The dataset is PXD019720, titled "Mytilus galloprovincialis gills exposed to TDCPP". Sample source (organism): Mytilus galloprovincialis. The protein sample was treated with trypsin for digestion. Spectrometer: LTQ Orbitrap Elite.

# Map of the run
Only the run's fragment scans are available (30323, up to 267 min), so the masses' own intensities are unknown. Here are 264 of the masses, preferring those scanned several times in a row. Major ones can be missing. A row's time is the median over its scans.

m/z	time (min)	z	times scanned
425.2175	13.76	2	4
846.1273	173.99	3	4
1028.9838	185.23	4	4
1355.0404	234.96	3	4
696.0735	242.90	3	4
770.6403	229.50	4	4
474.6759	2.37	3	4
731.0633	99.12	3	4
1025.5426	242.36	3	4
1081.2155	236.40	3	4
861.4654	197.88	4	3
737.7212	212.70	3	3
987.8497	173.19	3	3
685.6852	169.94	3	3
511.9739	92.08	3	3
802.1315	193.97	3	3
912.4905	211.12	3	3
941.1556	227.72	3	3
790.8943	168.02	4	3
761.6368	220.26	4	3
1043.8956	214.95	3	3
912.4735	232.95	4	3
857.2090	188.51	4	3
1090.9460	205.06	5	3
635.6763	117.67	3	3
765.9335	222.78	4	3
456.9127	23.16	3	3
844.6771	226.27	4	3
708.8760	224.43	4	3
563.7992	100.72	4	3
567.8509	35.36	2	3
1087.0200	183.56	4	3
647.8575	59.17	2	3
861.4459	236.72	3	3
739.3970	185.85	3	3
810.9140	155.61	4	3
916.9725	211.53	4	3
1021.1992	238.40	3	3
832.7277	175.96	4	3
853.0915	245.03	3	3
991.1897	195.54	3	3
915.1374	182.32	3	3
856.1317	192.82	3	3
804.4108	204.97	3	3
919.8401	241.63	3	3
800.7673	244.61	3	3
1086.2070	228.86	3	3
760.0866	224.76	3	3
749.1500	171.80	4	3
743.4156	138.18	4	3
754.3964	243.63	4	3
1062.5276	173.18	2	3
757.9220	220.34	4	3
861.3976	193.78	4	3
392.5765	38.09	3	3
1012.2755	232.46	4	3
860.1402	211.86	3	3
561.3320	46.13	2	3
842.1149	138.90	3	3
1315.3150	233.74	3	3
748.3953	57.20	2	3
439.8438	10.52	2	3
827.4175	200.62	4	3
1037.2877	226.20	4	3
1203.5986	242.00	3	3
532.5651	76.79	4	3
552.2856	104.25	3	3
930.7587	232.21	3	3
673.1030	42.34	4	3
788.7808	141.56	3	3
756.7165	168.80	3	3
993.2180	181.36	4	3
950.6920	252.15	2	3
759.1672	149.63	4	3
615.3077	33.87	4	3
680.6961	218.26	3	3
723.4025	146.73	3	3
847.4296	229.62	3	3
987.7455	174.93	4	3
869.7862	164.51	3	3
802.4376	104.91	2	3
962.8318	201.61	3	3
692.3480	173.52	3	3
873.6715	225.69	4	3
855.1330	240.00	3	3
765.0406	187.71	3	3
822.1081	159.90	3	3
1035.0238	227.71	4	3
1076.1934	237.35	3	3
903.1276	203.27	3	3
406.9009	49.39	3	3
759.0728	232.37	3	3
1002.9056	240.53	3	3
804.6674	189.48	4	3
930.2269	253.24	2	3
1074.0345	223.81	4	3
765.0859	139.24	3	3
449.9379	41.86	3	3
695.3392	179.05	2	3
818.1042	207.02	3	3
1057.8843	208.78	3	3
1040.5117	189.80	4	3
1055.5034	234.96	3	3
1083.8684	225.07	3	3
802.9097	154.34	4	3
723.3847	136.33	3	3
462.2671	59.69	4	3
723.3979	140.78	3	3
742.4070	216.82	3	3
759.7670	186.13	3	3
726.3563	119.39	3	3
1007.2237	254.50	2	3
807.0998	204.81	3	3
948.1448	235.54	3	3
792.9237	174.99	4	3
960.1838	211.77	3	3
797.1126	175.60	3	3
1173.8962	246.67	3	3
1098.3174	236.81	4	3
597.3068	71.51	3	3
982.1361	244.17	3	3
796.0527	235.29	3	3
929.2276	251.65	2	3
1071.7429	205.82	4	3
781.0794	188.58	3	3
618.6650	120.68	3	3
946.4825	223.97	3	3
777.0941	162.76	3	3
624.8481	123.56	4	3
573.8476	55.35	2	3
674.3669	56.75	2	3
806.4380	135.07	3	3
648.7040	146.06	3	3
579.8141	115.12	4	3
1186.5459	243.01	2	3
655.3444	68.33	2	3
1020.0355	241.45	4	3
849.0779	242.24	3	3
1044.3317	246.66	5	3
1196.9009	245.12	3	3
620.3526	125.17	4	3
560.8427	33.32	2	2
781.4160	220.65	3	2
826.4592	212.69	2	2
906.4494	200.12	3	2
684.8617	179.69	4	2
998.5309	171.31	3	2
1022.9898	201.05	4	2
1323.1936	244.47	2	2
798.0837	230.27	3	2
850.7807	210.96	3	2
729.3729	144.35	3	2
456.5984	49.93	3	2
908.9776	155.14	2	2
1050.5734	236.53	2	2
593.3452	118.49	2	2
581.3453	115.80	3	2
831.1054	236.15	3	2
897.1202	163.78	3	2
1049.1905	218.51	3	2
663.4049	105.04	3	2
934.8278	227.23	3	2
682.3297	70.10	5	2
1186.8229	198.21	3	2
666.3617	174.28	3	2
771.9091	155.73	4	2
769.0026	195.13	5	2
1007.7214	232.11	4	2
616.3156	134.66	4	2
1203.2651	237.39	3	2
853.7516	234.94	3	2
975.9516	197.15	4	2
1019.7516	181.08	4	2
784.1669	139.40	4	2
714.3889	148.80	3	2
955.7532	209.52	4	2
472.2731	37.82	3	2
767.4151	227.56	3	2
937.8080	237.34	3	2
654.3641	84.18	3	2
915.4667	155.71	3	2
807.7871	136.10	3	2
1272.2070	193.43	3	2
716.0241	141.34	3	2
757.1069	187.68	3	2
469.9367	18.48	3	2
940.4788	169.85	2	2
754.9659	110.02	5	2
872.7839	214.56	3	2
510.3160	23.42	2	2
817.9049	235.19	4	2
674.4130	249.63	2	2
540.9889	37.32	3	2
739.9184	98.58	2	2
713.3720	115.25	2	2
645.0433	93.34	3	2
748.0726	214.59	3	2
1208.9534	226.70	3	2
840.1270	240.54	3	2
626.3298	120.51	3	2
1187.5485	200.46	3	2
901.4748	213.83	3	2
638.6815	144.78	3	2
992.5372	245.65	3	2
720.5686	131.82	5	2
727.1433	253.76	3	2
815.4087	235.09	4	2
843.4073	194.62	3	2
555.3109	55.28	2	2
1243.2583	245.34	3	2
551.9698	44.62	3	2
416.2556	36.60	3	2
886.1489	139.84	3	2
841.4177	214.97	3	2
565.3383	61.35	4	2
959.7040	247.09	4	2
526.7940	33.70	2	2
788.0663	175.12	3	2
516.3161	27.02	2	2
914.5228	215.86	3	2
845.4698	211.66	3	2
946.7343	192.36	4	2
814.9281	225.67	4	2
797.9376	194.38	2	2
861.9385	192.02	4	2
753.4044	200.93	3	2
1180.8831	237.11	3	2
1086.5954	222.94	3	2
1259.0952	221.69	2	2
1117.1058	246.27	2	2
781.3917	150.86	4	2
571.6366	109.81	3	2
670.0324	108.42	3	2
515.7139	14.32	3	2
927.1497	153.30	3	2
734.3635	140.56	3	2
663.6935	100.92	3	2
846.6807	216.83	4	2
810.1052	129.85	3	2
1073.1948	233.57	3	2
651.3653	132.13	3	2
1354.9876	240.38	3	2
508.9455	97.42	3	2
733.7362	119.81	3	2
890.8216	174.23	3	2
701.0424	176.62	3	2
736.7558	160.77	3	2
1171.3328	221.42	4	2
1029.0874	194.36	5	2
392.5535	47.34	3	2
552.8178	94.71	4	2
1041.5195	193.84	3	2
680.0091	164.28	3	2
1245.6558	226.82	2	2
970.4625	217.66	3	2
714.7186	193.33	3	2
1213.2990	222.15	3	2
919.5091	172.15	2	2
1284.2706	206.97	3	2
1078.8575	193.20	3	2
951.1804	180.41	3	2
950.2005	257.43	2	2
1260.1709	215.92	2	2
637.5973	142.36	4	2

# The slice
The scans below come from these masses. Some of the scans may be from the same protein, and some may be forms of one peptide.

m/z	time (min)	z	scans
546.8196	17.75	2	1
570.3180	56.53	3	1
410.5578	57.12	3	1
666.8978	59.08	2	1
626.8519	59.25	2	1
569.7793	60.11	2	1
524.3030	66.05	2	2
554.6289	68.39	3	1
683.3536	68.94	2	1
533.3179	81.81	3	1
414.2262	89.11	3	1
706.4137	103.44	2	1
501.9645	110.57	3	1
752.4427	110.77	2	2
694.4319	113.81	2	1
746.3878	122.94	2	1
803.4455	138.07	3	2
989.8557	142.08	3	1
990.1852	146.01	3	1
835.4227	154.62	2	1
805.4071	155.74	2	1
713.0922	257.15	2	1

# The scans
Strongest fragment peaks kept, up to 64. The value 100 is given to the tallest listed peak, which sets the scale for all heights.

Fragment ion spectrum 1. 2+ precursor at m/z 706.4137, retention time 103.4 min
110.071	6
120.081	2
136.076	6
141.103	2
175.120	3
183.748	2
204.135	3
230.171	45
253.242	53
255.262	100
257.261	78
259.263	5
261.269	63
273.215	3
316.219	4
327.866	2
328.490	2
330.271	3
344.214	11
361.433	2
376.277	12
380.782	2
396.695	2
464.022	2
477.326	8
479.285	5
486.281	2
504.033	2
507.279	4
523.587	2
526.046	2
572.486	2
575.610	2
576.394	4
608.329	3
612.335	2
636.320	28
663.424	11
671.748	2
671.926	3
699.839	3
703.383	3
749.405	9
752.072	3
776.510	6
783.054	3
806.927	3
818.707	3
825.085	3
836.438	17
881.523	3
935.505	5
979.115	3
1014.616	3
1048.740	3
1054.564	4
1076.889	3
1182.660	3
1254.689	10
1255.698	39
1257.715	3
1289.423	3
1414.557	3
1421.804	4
Interpreted peaks:
Imm-Y 136.076
intact tag 230.171
a1 316.219
b1 344.214
y1 376.277
y2 477.326
a2 479.285
b2 507.279
y3 576.394
a3 608.329
b3 636.320
y4 663.424
b4 749.405
y5 776.510
b5 836.438
b6 935.505
First choice: [TMT6plex]-NYQ[Deamidated]ISVTK[TMT6plex] - almost certain, 99%
From: NTR domain-containing protein (MGAL_10B092205A, A0A8B6BPL4)

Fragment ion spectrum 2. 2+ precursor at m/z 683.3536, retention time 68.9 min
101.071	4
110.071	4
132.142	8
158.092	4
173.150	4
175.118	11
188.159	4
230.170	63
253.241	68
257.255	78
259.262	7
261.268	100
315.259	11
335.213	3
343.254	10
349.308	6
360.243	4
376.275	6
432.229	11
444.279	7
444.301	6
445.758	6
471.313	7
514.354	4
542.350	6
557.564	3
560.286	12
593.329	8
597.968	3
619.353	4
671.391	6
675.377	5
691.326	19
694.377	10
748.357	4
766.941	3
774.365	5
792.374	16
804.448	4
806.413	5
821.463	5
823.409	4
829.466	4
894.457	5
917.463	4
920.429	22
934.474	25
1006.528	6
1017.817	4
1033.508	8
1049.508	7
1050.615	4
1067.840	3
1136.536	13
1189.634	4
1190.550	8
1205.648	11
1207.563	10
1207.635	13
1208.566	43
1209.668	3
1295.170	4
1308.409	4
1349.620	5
Interpreted peaks:
Imm-Q 101.071
y1-NH3 158.092
y1 175.118
intact tag 230.170
b2 432.229
b3 560.286
y6 675.377
b4 691.326
b5-H2O 774.365
b5 792.374
y7 806.413
b6 920.429
y8 934.474
b7 1033.508
y9 1049.508
First choice: [TMT6plex]-SDQMTQIASR - almost certain, 99%
From: Laminin, gamma 1 (MGAL_10B079776, A0A8B6GPC6)

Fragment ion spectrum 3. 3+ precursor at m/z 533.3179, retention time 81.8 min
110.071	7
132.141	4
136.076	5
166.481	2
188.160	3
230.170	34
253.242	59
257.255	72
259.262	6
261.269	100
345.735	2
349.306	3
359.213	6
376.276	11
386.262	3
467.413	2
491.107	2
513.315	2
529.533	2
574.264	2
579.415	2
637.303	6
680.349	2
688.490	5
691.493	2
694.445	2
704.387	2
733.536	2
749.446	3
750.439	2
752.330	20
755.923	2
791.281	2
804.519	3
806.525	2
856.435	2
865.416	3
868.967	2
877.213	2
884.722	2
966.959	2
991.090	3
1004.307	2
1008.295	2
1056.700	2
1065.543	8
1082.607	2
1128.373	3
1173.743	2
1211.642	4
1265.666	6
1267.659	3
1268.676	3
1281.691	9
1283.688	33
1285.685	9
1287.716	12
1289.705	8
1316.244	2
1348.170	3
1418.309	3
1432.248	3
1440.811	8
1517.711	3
Interpreted peaks:
Imm-Y 136.076
intact tag 230.170
b1 359.213
y1 376.276
b3 637.303
y2 733.536
b4 752.330
b5 865.416
First choice: [TMT6plex]-EYDDLK[TMT6plex]K[TMT6plex] - more likely than not, 80%
From: Laminin, gamma 1 (MGAL_10B079776, A0A8B6GPC6), if the peptide is right

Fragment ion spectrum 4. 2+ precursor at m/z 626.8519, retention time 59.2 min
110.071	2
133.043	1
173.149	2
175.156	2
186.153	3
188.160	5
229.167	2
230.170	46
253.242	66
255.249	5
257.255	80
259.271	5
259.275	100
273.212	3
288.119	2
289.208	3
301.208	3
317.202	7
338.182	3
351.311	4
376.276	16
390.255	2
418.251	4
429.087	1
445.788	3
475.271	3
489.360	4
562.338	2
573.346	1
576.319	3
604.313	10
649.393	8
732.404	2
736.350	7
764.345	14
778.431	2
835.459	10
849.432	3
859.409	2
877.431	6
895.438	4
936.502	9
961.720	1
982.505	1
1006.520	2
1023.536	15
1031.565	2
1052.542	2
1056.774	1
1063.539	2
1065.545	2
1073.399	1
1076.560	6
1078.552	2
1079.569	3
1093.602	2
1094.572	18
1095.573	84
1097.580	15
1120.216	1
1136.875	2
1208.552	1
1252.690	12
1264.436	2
Interpreted peaks:
Imm-C(cam) 133.043
intact tag 230.170
a1 289.208
b1 317.202
y1 376.276
a2 390.255
b2 418.251
b3 475.271
y2 489.360
a4 576.319
b4 604.313
y3 649.393
a5 736.350
b5 764.345
y4 778.431
y5 835.459
a6 849.432
b6 877.431
y6 936.502
precursor 1252.690
First choice: [TMT6plex]-STGEC[Carbamidomethyl]LK[TMT6plex] - almost certain, 99%
From: Laminin, gamma 1 (MGAL_10B079776, A0A8B6GPC6)

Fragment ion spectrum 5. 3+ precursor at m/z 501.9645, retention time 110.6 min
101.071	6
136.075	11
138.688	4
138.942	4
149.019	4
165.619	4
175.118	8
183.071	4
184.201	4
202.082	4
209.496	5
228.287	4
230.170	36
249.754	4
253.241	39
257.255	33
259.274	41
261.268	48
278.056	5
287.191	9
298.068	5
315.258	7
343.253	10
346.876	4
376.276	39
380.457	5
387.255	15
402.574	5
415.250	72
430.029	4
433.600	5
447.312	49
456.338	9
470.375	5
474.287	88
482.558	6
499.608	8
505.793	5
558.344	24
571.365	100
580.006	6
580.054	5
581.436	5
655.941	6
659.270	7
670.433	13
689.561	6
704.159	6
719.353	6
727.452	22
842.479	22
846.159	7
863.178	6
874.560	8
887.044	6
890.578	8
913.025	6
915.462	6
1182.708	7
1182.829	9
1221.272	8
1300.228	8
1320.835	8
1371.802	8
Interpreted peaks:
Imm-Q 101.071
intact tag 230.170
a1 315.258
b1 343.253
y1 376.276
y2 447.312
b2 456.338
y3-NH3 558.344
b3 571.365
b4 670.433
b5 727.452
b6 842.479
First choice: [TMT6plex]-IIDVGDSQAK[TMT6plex] - almost certain, 99%
From: Lethal(2) giant larvae protein (MGAL_10B072131, A0A8B6C4P6)

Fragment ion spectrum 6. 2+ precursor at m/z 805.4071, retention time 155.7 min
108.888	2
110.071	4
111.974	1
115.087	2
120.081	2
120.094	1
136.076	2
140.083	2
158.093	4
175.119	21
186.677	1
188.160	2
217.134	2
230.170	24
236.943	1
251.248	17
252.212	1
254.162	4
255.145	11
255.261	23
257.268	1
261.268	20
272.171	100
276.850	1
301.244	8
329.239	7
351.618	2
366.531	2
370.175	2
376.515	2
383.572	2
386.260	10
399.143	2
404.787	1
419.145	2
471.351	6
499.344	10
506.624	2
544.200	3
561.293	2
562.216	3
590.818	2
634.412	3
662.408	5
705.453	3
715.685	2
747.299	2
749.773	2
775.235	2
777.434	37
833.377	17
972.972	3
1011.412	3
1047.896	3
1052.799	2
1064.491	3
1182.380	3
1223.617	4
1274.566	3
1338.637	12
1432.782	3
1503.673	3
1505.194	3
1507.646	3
Interpreted peaks:
Imm-F 120.081
Imm-Y 136.076
y1-NH3 158.093
y1 175.119
intact tag 230.170
y2-H2O 254.162
y2-NH3 255.145
y2 272.171
a1 301.244
b1 329.239
y3-NH3 370.175
b2 386.260
a3 471.351
b3 499.344
int(PFSDD) 562.216
a4 634.412
b4 662.408
b5 777.434
y7 833.377
b9 1223.617
b10 1338.637
First choice: [TMT6plex]-VGIYDPFSDDPR - almost certain, 99%
From: Lethal(2) giant larvae protein (MGAL_10B072131, A0A8B6C4P6)

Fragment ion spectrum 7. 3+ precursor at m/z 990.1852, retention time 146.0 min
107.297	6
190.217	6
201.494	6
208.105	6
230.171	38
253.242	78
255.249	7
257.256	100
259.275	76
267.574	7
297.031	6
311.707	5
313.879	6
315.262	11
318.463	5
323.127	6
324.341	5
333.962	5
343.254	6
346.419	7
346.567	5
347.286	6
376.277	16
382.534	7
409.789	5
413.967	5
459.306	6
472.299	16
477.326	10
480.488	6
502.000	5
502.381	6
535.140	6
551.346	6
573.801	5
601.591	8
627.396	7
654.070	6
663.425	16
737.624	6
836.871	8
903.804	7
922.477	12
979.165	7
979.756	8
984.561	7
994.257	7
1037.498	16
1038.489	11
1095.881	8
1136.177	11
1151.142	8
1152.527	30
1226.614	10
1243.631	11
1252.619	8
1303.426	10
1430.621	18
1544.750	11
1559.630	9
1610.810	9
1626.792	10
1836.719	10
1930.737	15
Compared with scan 1, the neutral mass is about 1556.72 Da heavier. Recurring here: scan 1's y1, y2 and y4.
Interpreted peaks:
intact tag 230.171
a1 315.262
b1 343.254
y1 376.277
y2-H2O 459.306
b2 472.299
y2 477.326
y4 663.425
b6 922.477
b7 1037.498
b8 1152.527
b10 1430.621
First choice: [TMT6plex]-IESFSEN[Deamidated]DYDK[TMT6plex]NYQISVTK[TMT6plex] - almost certain, 98%
From: NTR domain-containing protein (MGAL_10B092205A, A0A8B6BPL4)

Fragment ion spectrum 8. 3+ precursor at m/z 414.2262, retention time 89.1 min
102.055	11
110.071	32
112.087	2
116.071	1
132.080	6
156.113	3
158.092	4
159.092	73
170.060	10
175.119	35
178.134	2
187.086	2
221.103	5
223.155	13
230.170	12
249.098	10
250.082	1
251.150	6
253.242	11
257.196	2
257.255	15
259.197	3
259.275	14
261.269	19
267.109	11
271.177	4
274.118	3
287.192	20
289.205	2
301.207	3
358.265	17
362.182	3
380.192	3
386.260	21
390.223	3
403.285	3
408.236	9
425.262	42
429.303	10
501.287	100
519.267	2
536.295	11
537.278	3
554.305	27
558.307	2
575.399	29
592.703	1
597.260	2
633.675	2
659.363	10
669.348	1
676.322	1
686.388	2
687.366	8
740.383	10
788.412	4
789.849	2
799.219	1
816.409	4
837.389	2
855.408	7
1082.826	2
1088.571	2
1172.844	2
Interpreted peaks:
Imm-E 102.055
Imm-H 110.071
Imm-R-NH3 112.087
y1-NH3 158.092
Imm-W 159.092
y1 175.119
int(HI-CO) 223.155
intact tag 230.170
int(EH-H2O) 249.098
int(HI) 251.150
a1 259.197
int(EH) 267.109
y2-NH3 271.177
b1 287.192
a2 358.265
y5-NH3++ 362.182
int(EHI) 380.192
b2 386.260
y3-NH3 408.236
y3 425.262
b3 501.287
y4-H2O 536.295
y4-NH3 537.278
y4 554.305
b4 687.366
y5 740.383
a5 788.412
b5 816.409
y6 855.408
First choice: [TMT6plex]-GVDWEHIR - almost certain, 99%
From: non-specific serine/threonine protein kinase (MGAL_10B066784, A0A8B6FY99)

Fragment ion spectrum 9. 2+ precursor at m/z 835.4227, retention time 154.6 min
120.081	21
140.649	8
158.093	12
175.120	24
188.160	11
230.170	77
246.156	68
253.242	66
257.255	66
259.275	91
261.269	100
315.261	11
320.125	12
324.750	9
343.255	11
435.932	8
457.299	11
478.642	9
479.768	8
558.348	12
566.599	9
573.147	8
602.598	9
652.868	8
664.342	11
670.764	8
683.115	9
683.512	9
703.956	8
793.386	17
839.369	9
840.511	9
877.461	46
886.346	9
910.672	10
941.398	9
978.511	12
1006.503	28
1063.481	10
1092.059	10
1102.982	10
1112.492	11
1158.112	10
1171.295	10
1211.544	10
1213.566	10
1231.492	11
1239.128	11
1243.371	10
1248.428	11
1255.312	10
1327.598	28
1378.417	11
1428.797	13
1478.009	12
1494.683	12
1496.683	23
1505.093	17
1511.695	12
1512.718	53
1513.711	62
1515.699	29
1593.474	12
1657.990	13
Interpreted peaks:
Imm-F 120.081
y1-NH3 158.093
y1 175.120
intact tag 230.170
y2 246.156
a1 315.261
int(FGD) 320.125
b1 343.255
b2 457.299
b3 558.348
y6 664.342
y7 793.386
b6 877.461
a7 978.511
b7 1006.503
y10 1112.492
y11 1213.566
y12 1327.598
First choice: [TMT6plex]-LNTFGDEVFGDAR - almost certain, 99%
From: Laminin, gamma 1 (MGAL_10B079776, A0A8B6GPC6)

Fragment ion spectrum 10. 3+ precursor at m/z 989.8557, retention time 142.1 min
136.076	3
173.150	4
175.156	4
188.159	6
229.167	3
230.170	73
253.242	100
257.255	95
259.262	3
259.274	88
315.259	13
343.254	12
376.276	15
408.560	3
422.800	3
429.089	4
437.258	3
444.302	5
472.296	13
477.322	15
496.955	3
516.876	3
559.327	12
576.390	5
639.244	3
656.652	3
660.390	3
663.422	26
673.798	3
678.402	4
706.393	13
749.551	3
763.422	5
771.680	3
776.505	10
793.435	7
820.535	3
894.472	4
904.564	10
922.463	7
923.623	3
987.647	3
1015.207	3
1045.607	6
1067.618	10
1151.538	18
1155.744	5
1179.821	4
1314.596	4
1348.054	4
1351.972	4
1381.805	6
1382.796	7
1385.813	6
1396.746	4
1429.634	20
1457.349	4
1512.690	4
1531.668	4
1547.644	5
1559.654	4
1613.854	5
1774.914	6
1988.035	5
Relative to scan 7, the neutral mass is about 0.99 Da lighter. The peaks in common include scan 7's b1, b2, b6, y1, y2 and y4. Moved by the same mass: scan 7's b8 to 1151.538, b10 to 1429.634.
Interpreted peaks:
Imm-Y 136.076
intact tag 230.170
a1 315.259
b1 343.254
y1 376.276
a2 444.302
b2 472.296
y2 477.322
b3 559.327
y3 576.390
y4 663.422
a4 678.402
b4 706.393
y5 776.505
b5 793.435
a6 894.472
y6 904.564
b6 922.463
y7 1067.618
b8 1151.538
b9 1314.596
b10 1429.634
First choice: [TMT6plex]-IESFSENDYDK[TMT6plex]NYQISVTK[TMT6plex] - almost certain, 99%
From: NTR domain-containing protein (MGAL_10B092205A, A0A8B6BPL4)

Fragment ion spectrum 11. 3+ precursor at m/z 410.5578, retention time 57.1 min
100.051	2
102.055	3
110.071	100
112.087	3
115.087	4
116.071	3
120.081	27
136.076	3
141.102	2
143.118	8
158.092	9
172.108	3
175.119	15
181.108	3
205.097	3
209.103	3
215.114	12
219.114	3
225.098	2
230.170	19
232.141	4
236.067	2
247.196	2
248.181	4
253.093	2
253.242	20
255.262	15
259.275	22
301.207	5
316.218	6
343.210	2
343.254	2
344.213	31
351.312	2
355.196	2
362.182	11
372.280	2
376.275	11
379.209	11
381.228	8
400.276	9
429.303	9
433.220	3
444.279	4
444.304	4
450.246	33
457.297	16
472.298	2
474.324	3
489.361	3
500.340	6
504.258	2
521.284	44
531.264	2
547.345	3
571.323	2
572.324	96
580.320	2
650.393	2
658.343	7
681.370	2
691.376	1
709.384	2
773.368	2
Interpreted peaks:
Imm-H 110.071
Imm-R-NH3 112.087
Imm-F 120.081
y1-NH3 158.092
y1 175.119
int(HA-CO) 181.108
int(FG) 205.097
int(HA) 209.103
y2-NH3 215.114
int(AF) 219.114
int(DH-CO) 225.098
intact tag 230.170
y2 232.141
int(DH) 253.093
a1 316.218
b1 344.213
b4++ 355.196
y3-NH3 362.182
y3 379.209
a2 429.303
y4-NH3 433.220
y4 450.246
b2 457.297
y5-NH3 504.258
y5 521.284
b3 572.324
y6 658.343
b4-H2O 691.376
b4 709.384
y7 773.368
First choice: [TMT6plex]-NIDHAAFGR - almost certain, 99%
From: Adenosylhomocysteinase (MGAL_10B038663, A0A8B6G4Q1)

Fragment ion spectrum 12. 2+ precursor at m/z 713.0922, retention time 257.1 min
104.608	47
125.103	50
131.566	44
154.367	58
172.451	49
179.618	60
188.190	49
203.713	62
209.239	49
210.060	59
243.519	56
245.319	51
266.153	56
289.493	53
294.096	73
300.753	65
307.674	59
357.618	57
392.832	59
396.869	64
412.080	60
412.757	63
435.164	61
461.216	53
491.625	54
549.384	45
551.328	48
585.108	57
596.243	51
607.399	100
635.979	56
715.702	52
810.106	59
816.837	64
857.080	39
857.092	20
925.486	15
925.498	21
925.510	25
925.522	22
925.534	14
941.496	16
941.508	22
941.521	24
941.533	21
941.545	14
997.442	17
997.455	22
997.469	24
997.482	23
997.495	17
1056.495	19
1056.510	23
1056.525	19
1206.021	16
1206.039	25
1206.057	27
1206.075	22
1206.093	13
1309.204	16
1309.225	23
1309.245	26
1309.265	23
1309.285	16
Interpreted peaks: none made
First choice: unknown

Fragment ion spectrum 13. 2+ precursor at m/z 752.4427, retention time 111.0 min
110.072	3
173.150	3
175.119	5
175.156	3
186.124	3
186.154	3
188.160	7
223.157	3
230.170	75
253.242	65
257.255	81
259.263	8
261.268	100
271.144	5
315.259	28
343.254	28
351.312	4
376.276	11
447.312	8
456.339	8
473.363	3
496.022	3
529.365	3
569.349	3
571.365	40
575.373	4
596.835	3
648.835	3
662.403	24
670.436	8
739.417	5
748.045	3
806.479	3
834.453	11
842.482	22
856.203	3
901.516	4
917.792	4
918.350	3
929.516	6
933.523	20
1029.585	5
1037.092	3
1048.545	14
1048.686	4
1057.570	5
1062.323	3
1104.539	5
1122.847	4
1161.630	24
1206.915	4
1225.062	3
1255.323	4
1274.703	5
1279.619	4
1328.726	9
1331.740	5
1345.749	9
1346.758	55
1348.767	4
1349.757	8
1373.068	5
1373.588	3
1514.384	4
Same neutral mass as scan 5, in a different charge state and at about the same time. Shared peaks include that scan's b1, b2, b3, b4, b6, y1 and y2.
Interpreted peaks:
intact tag 230.170
a1 315.259
b1 343.254
y1 376.276
y2 447.312
b2 456.339
b3 571.365
y3 575.373
y4 662.403
b4 670.436
y6 834.453
b6 842.482
a7 901.516
b7 929.516
y7 933.523
a8 1029.585
y8 1048.545
b8 1057.570
y9 1161.630
First choice: [TMT6plex]-IIDVGDSQAK[TMT6plex] - almost certain, 99%
From: Lethal(2) giant larvae protein (MGAL_10B072131, A0A8B6C4P6)

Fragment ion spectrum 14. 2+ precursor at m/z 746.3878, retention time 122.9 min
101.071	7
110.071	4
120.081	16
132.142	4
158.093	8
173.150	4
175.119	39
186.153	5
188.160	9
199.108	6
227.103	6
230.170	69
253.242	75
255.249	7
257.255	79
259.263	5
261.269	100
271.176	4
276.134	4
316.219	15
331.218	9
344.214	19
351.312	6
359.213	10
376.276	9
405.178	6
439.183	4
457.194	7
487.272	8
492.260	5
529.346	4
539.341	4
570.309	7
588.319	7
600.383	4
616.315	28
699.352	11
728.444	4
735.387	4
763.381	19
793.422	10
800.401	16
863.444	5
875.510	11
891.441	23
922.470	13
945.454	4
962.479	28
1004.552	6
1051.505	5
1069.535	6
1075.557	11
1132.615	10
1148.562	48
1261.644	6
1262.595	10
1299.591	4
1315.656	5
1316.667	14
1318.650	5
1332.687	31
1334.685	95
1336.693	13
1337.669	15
Interpreted peaks:
y1-NH3 158.093
y1 175.119
intact tag 230.170
a1 316.219
b1 344.214
y4 492.260
b3 570.309
b4 699.352
y7 793.422
b5 800.401
y8 922.470
y9 1051.505
b8-H2O 1069.535
y10 1148.562
First choice: [TMT6plex]-NPEETISSMVR - almost certain, 99%
From: Lethal(2) giant larvae protein (MGAL_10B072131, A0A8B6C4P6)
Likely interfering peptide: [TMT6plex]-EQEFQALQLR, 2+, precursor 745.91. Ions: b2 487.272, y4 529.346, y5 600.383, b3 616.315, y6 728.444, b4 763.381, y7 875.510, b5 891.441, b6 962.479, y8 1004.552, b7 1075.557, y9 1132.615

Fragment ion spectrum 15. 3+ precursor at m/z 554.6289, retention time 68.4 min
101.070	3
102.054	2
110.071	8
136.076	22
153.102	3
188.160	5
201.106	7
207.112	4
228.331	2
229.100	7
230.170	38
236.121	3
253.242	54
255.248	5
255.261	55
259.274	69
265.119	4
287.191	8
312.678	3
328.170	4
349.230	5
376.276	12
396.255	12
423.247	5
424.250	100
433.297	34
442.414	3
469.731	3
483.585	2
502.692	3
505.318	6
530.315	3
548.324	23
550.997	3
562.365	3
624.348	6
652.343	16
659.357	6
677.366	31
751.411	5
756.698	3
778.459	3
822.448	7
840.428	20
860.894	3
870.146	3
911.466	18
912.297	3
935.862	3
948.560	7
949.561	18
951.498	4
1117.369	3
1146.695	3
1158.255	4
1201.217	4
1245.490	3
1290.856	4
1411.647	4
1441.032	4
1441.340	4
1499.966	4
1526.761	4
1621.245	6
Interpreted peaks:
Imm-E 102.054
Imm-H 110.071
Imm-Y 136.076
int(PM-CO) 201.106
int(PM) 229.100
intact tag 230.170
b1 287.191
int(PMV) 328.170
y1 376.276
a2 396.255
b2 424.250
y2 433.297
y3-H2O 530.315
y3 548.324
a4 624.348
b4 652.343
y4-H2O 659.357
y4 677.366
b5 751.411
b6 822.448
y5 840.428
y6 911.466
First choice: [TMT6plex]-GHPMVAYEDGK[TMT6plex] - almost certain, 99%
From: Peroxidase (MGAL_10B059459, A0A8B6GSJ9)

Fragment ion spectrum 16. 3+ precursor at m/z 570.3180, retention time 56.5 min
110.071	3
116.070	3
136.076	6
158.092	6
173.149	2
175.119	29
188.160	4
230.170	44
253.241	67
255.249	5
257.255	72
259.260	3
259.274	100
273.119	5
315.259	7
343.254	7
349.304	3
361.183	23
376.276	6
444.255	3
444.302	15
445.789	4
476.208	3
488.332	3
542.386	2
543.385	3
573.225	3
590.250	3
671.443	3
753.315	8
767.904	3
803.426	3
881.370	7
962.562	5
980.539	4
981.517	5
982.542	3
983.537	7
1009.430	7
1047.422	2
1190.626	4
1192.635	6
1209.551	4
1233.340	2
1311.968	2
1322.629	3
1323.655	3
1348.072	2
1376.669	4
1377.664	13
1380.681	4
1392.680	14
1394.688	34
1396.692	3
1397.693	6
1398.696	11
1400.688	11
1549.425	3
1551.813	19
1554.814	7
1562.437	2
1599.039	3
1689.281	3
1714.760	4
Interpreted peaks:
Imm-Y 136.076
y1-NH3 158.092
y1 175.119
intact tag 230.170
y2-NH3 273.119
a1 315.259
b1 343.254
y3 361.183
y4 476.208
y5-NH3 573.225
y5 590.250
y6 753.315
y7 881.370
y8 1009.430
First choice: [TMT6plex]-LK[TMT6plex]QQYNDADR - almost certain, 99%
From: Laminin, gamma 1 (MGAL_10B079776, A0A8B6GPC6)

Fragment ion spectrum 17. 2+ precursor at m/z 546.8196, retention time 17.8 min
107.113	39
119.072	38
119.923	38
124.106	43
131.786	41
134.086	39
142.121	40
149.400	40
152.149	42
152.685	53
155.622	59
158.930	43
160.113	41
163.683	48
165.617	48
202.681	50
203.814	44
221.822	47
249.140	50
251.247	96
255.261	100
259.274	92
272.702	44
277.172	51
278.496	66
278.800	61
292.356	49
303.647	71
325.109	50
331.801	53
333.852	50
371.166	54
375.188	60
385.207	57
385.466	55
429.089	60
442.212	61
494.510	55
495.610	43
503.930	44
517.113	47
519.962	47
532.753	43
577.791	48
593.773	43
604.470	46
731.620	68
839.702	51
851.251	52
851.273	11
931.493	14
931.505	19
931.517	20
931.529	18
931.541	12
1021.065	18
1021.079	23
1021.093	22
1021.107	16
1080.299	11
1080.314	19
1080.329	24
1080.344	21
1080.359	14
Interpreted peaks: none made
First choice: no reliable match

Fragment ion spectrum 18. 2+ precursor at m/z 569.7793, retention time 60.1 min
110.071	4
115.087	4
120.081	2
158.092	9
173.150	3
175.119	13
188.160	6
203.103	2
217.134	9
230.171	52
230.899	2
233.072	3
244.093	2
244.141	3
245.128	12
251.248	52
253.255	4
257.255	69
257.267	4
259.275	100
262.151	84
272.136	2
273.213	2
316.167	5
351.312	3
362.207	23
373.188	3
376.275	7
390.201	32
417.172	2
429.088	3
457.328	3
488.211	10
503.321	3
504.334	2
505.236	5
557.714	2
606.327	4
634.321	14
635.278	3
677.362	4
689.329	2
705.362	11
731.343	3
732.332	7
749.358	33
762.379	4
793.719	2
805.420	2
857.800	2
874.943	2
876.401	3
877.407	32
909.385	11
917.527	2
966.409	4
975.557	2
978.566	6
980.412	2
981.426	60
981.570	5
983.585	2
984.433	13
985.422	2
Interpreted peaks:
Imm-F 120.081
y1-NH3 158.092
y1 175.119
intact tag 230.171
int(AGD) 244.093
y2-H2O 244.141
y2-NH3 245.128
y2 262.151
int(PFA) 316.167
a1 362.207
int(PFAG) 373.188
b1 390.201
y4-NH3 417.172
y5-NH3 488.211
y5 505.236
a3 606.327
b3 634.321
y6-NH3 635.278
a4 677.362
b4 705.362
y7-H2O 731.343
y7-NH3 732.332
y7 749.358
b5 762.379
b6 877.407
First choice: [TMT6plex]-C[Carbamidomethyl]PFAGDSR - almost certain, 98%
From: Peroxidase (MGAL_10B059459, A0A8B6GSJ9)

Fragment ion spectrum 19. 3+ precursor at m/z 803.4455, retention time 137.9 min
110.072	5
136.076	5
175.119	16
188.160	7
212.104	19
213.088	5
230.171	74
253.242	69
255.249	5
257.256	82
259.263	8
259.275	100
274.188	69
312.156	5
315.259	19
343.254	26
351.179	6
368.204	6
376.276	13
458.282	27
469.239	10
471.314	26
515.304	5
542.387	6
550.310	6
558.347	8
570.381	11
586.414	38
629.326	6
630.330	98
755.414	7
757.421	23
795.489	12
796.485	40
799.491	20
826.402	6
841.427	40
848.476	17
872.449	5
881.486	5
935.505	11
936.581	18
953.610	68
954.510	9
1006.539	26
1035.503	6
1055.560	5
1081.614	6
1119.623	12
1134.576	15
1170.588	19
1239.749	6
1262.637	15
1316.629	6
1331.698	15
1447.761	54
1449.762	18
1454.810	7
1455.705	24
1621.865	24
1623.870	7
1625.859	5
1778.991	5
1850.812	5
Interpreted peaks:
intact tag 230.171
a1 315.259
b1 343.254
int(PNR) 368.204
y1 376.276
b2 458.282
b3 515.304
y3 586.414
b4 630.330
b6 841.427
y14-NH3++ 881.486
y6-NH3 936.581
y6 953.610
b7 954.510
b8 1055.560
b9 1170.588
y11 1454.810
b12 1455.705
y14 1778.991
First choice: [TMT6plex]-LDGDPNITDLGDPNRPLK[TMT6plex] - almost certain, 99%
From: Mitochondria-eating protein C-terminal domain-containing protein (MGAL_10B052415, A0A8B6DQT5)

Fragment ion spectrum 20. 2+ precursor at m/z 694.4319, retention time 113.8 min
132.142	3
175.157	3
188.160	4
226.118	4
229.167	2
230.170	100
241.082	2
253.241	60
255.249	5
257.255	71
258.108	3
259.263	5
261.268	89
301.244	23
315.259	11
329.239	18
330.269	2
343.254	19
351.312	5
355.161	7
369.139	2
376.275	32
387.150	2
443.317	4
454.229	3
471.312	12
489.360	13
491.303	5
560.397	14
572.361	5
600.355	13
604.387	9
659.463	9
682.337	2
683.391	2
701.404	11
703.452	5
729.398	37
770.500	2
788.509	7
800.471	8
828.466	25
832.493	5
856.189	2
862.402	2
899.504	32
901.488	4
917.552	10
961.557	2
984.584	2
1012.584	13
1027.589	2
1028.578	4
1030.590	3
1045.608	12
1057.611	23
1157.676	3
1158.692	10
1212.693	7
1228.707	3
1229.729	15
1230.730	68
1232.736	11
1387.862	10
Interpreted peaks:
intact tag 230.170
a1 315.259
b1 343.254
int(QEE-H2O) 369.139
y1 376.275
int(QEE) 387.150
a2 443.317
b2 471.312
y2 489.360
y3 560.397
a3 572.361
b3 600.355
y4 659.463
a4 701.404
b4 729.398
y5-H2O 770.500
y5 788.509
a5 800.471
b5 828.466
b6 899.504
y6 917.552
b7 1012.584
y7-H2O 1027.589
y7-NH3 1028.578
y7 1045.608
precursor 1387.862
First choice: [TMT6plex]-LQEEVALK[TMT6plex] - almost certain, 99%
From: Serine/threonine-protein phosphatase (MGAL_10B038442, A0A8B6EPD3)

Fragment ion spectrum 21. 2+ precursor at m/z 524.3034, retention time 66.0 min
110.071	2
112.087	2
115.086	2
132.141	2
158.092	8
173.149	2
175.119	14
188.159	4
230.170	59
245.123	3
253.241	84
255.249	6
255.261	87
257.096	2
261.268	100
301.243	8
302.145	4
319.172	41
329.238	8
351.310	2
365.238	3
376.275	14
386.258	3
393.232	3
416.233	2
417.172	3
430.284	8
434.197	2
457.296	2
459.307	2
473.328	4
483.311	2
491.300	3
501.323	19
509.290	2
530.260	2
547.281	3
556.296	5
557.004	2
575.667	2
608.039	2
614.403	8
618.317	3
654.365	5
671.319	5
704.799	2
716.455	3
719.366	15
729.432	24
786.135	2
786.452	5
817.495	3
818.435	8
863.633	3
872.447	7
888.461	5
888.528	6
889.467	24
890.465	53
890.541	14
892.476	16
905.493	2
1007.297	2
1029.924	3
Interpreted peaks:
Imm-R-NH3 112.087
y1-NH3 158.092
y1 175.119
intact tag 230.170
y2-NH3 245.123
a1 301.243
y3-NH3 302.145
y3 319.172
b1 329.238
y4-NH3 417.172
b2 430.284
y4 434.197
a3 473.328
b3-H2O 483.311
b3 501.323
y5-NH3 530.260
y5 547.281
b4 614.403
y6 618.317
y7 719.366
b5 729.432
b6 786.452
First choice: [TMT6plex]-VTALDGSR - almost certain, 99%
From: Lethal(2) giant larvae protein (MGAL_10B072131, A0A8B6C4P6)

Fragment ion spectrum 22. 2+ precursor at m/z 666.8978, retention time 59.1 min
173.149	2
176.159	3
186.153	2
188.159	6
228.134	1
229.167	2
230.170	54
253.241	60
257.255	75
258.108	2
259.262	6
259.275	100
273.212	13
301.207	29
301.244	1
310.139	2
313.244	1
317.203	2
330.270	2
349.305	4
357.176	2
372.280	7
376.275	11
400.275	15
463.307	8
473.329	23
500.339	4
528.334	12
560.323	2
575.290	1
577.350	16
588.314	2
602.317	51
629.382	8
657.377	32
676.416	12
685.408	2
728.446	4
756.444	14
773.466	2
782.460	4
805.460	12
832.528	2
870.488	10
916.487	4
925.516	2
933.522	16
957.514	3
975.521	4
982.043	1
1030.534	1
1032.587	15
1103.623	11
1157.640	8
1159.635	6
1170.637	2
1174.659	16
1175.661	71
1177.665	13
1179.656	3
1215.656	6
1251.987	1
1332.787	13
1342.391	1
Interpreted peaks:
intact tag 230.170
a1 273.212
b1 301.207
int(VQE) 357.176
a2 372.280
y1 376.275
b2 400.275
y2 463.307
a3 500.339
b3 528.334
y3-NH3 560.323
y3 577.350
a4 629.382
b4 657.377
y4 676.416
a5 728.446
b5 756.444
y5 805.460
b6 870.488
y6-NH3 916.487
y6 933.522
b7 957.514
y7 1032.587
precursor 1332.787
First choice: [TMT6plex]-AVQEVNSK[TMT6plex] - almost certain, 99%
From: Laminin, gamma 1 (MGAL_10B079776, A0A8B6GPC6)

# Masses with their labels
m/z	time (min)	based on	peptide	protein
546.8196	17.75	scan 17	unknown	-
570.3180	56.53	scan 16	[TMT6plex]-LK[TMT6plex]QQYNDADR	Laminin, gamma 1 (A0A8B6GPC6)
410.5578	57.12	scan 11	[TMT6plex]-NIDHAAFGR	Adenosylhomocysteinase (A0A8B6G4Q1)
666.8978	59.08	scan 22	[TMT6plex]-AVQEVNSK[TMT6plex]	Laminin, gamma 1 (A0A8B6GPC6)
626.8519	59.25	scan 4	[TMT6plex]-STGEC[Carbamidomethyl]LK[TMT6plex]	Laminin, gamma 1 (A0A8B6GPC6)
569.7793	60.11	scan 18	[TMT6plex]-C[Carbamidomethyl]PFAGDSR	Peroxidase (A0A8B6GSJ9)
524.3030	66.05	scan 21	[TMT6plex]-VTALDGSR	Lethal(2) giant larvae protein (A0A8B6C4P6)
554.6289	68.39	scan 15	[TMT6plex]-GHPMVAYEDGK[TMT6plex]	Peroxidase (A0A8B6GSJ9)
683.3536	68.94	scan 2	[TMT6plex]-SDQMTQIASR	Laminin, gamma 1 (A0A8B6GPC6)
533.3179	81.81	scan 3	[TMT6plex]-EYDDLK[TMT6plex]K[TMT6plex] (uncertain)	Laminin, gamma 1 (A0A8B6GPC6), if the peptide is right
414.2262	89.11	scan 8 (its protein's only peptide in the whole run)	[TMT6plex]-GVDWEHIR	non-specific serine/threonine protein kinase (A0A8B6FY99) (rests on one peptide)
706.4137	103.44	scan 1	[TMT6plex]-NYQ[Deamidated]ISVTK[TMT6plex]	NTR domain-containing protein (A0A8B6BPL4)
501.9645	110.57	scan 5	[TMT6plex]-IIDVGDSQAK[TMT6plex]	Lethal(2) giant larvae protein (A0A8B6C4P6)
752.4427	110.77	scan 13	[TMT6plex]-IIDVGDSQAK[TMT6plex]	Lethal(2) giant larvae protein (A0A8B6C4P6)
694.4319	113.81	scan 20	[TMT6plex]-LQEEVALK[TMT6plex]	Serine/threonine-protein phosphatase (A0A8B6EPD3)
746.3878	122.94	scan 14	[TMT6plex]-NPEETISSMVR	Lethal(2) giant larvae protein (A0A8B6C4P6)
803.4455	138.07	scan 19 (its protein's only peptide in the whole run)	[TMT6plex]-LDGDPNITDLGDPNRPLK[TMT6plex]	Mitochondria-eating protein C-terminal domain-containing protein (A0A8B6DQT5) (rests on one peptide)
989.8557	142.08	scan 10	[TMT6plex]-IESFSENDYDK[TMT6plex]NYQISVTK[TMT6plex]	NTR domain-containing protein (A0A8B6BPL4)
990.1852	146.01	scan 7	[TMT6plex]-IESFSEN[Deamidated]DYDK[TMT6plex]NYQISVTK[TMT6plex]	NTR domain-containing protein (A0A8B6BPL4)
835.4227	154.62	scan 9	[TMT6plex]-LNTFGDEVFGDAR	Laminin, gamma 1 (A0A8B6GPC6)
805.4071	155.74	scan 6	[TMT6plex]-VGIYDPFSDDPR	Lethal(2) giant larvae protein (A0A8B6C4P6)
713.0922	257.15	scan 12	unknown	-

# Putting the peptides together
- Scans 1, 7 and 10: 2 peptides of NTR domain-containing protein (MGAL_10B092205A, A0A8B6BPL4). These scans cover residues 57-75 of its 198 residues.
- Scans 2, 4, 9, 16 and 22: 5 peptides of Laminin, gamma 1 (MGAL_10B079776, A0A8B6GPC6). These scans cover residues 275-287, 868-874, 1130-1137, 1202-1211 and 1261-1270 of its 1643 residues. Scan 3 may belong here too.
- Scans 5, 6, 13, 14 and 21: 4 peptides of Lethal(2) giant larvae protein (MGAL_10B072131, A0A8B6C4P6). These scans cover residues 122-131, 211-222, 432-442 and 510-517 of its 789 residues.
- Scans 15 and 18: 2 peptides of Peroxidase (MGAL_10B059459, A0A8B6GSJ9). These scans cover residues 68-78 and 247-254 of its 611 residues.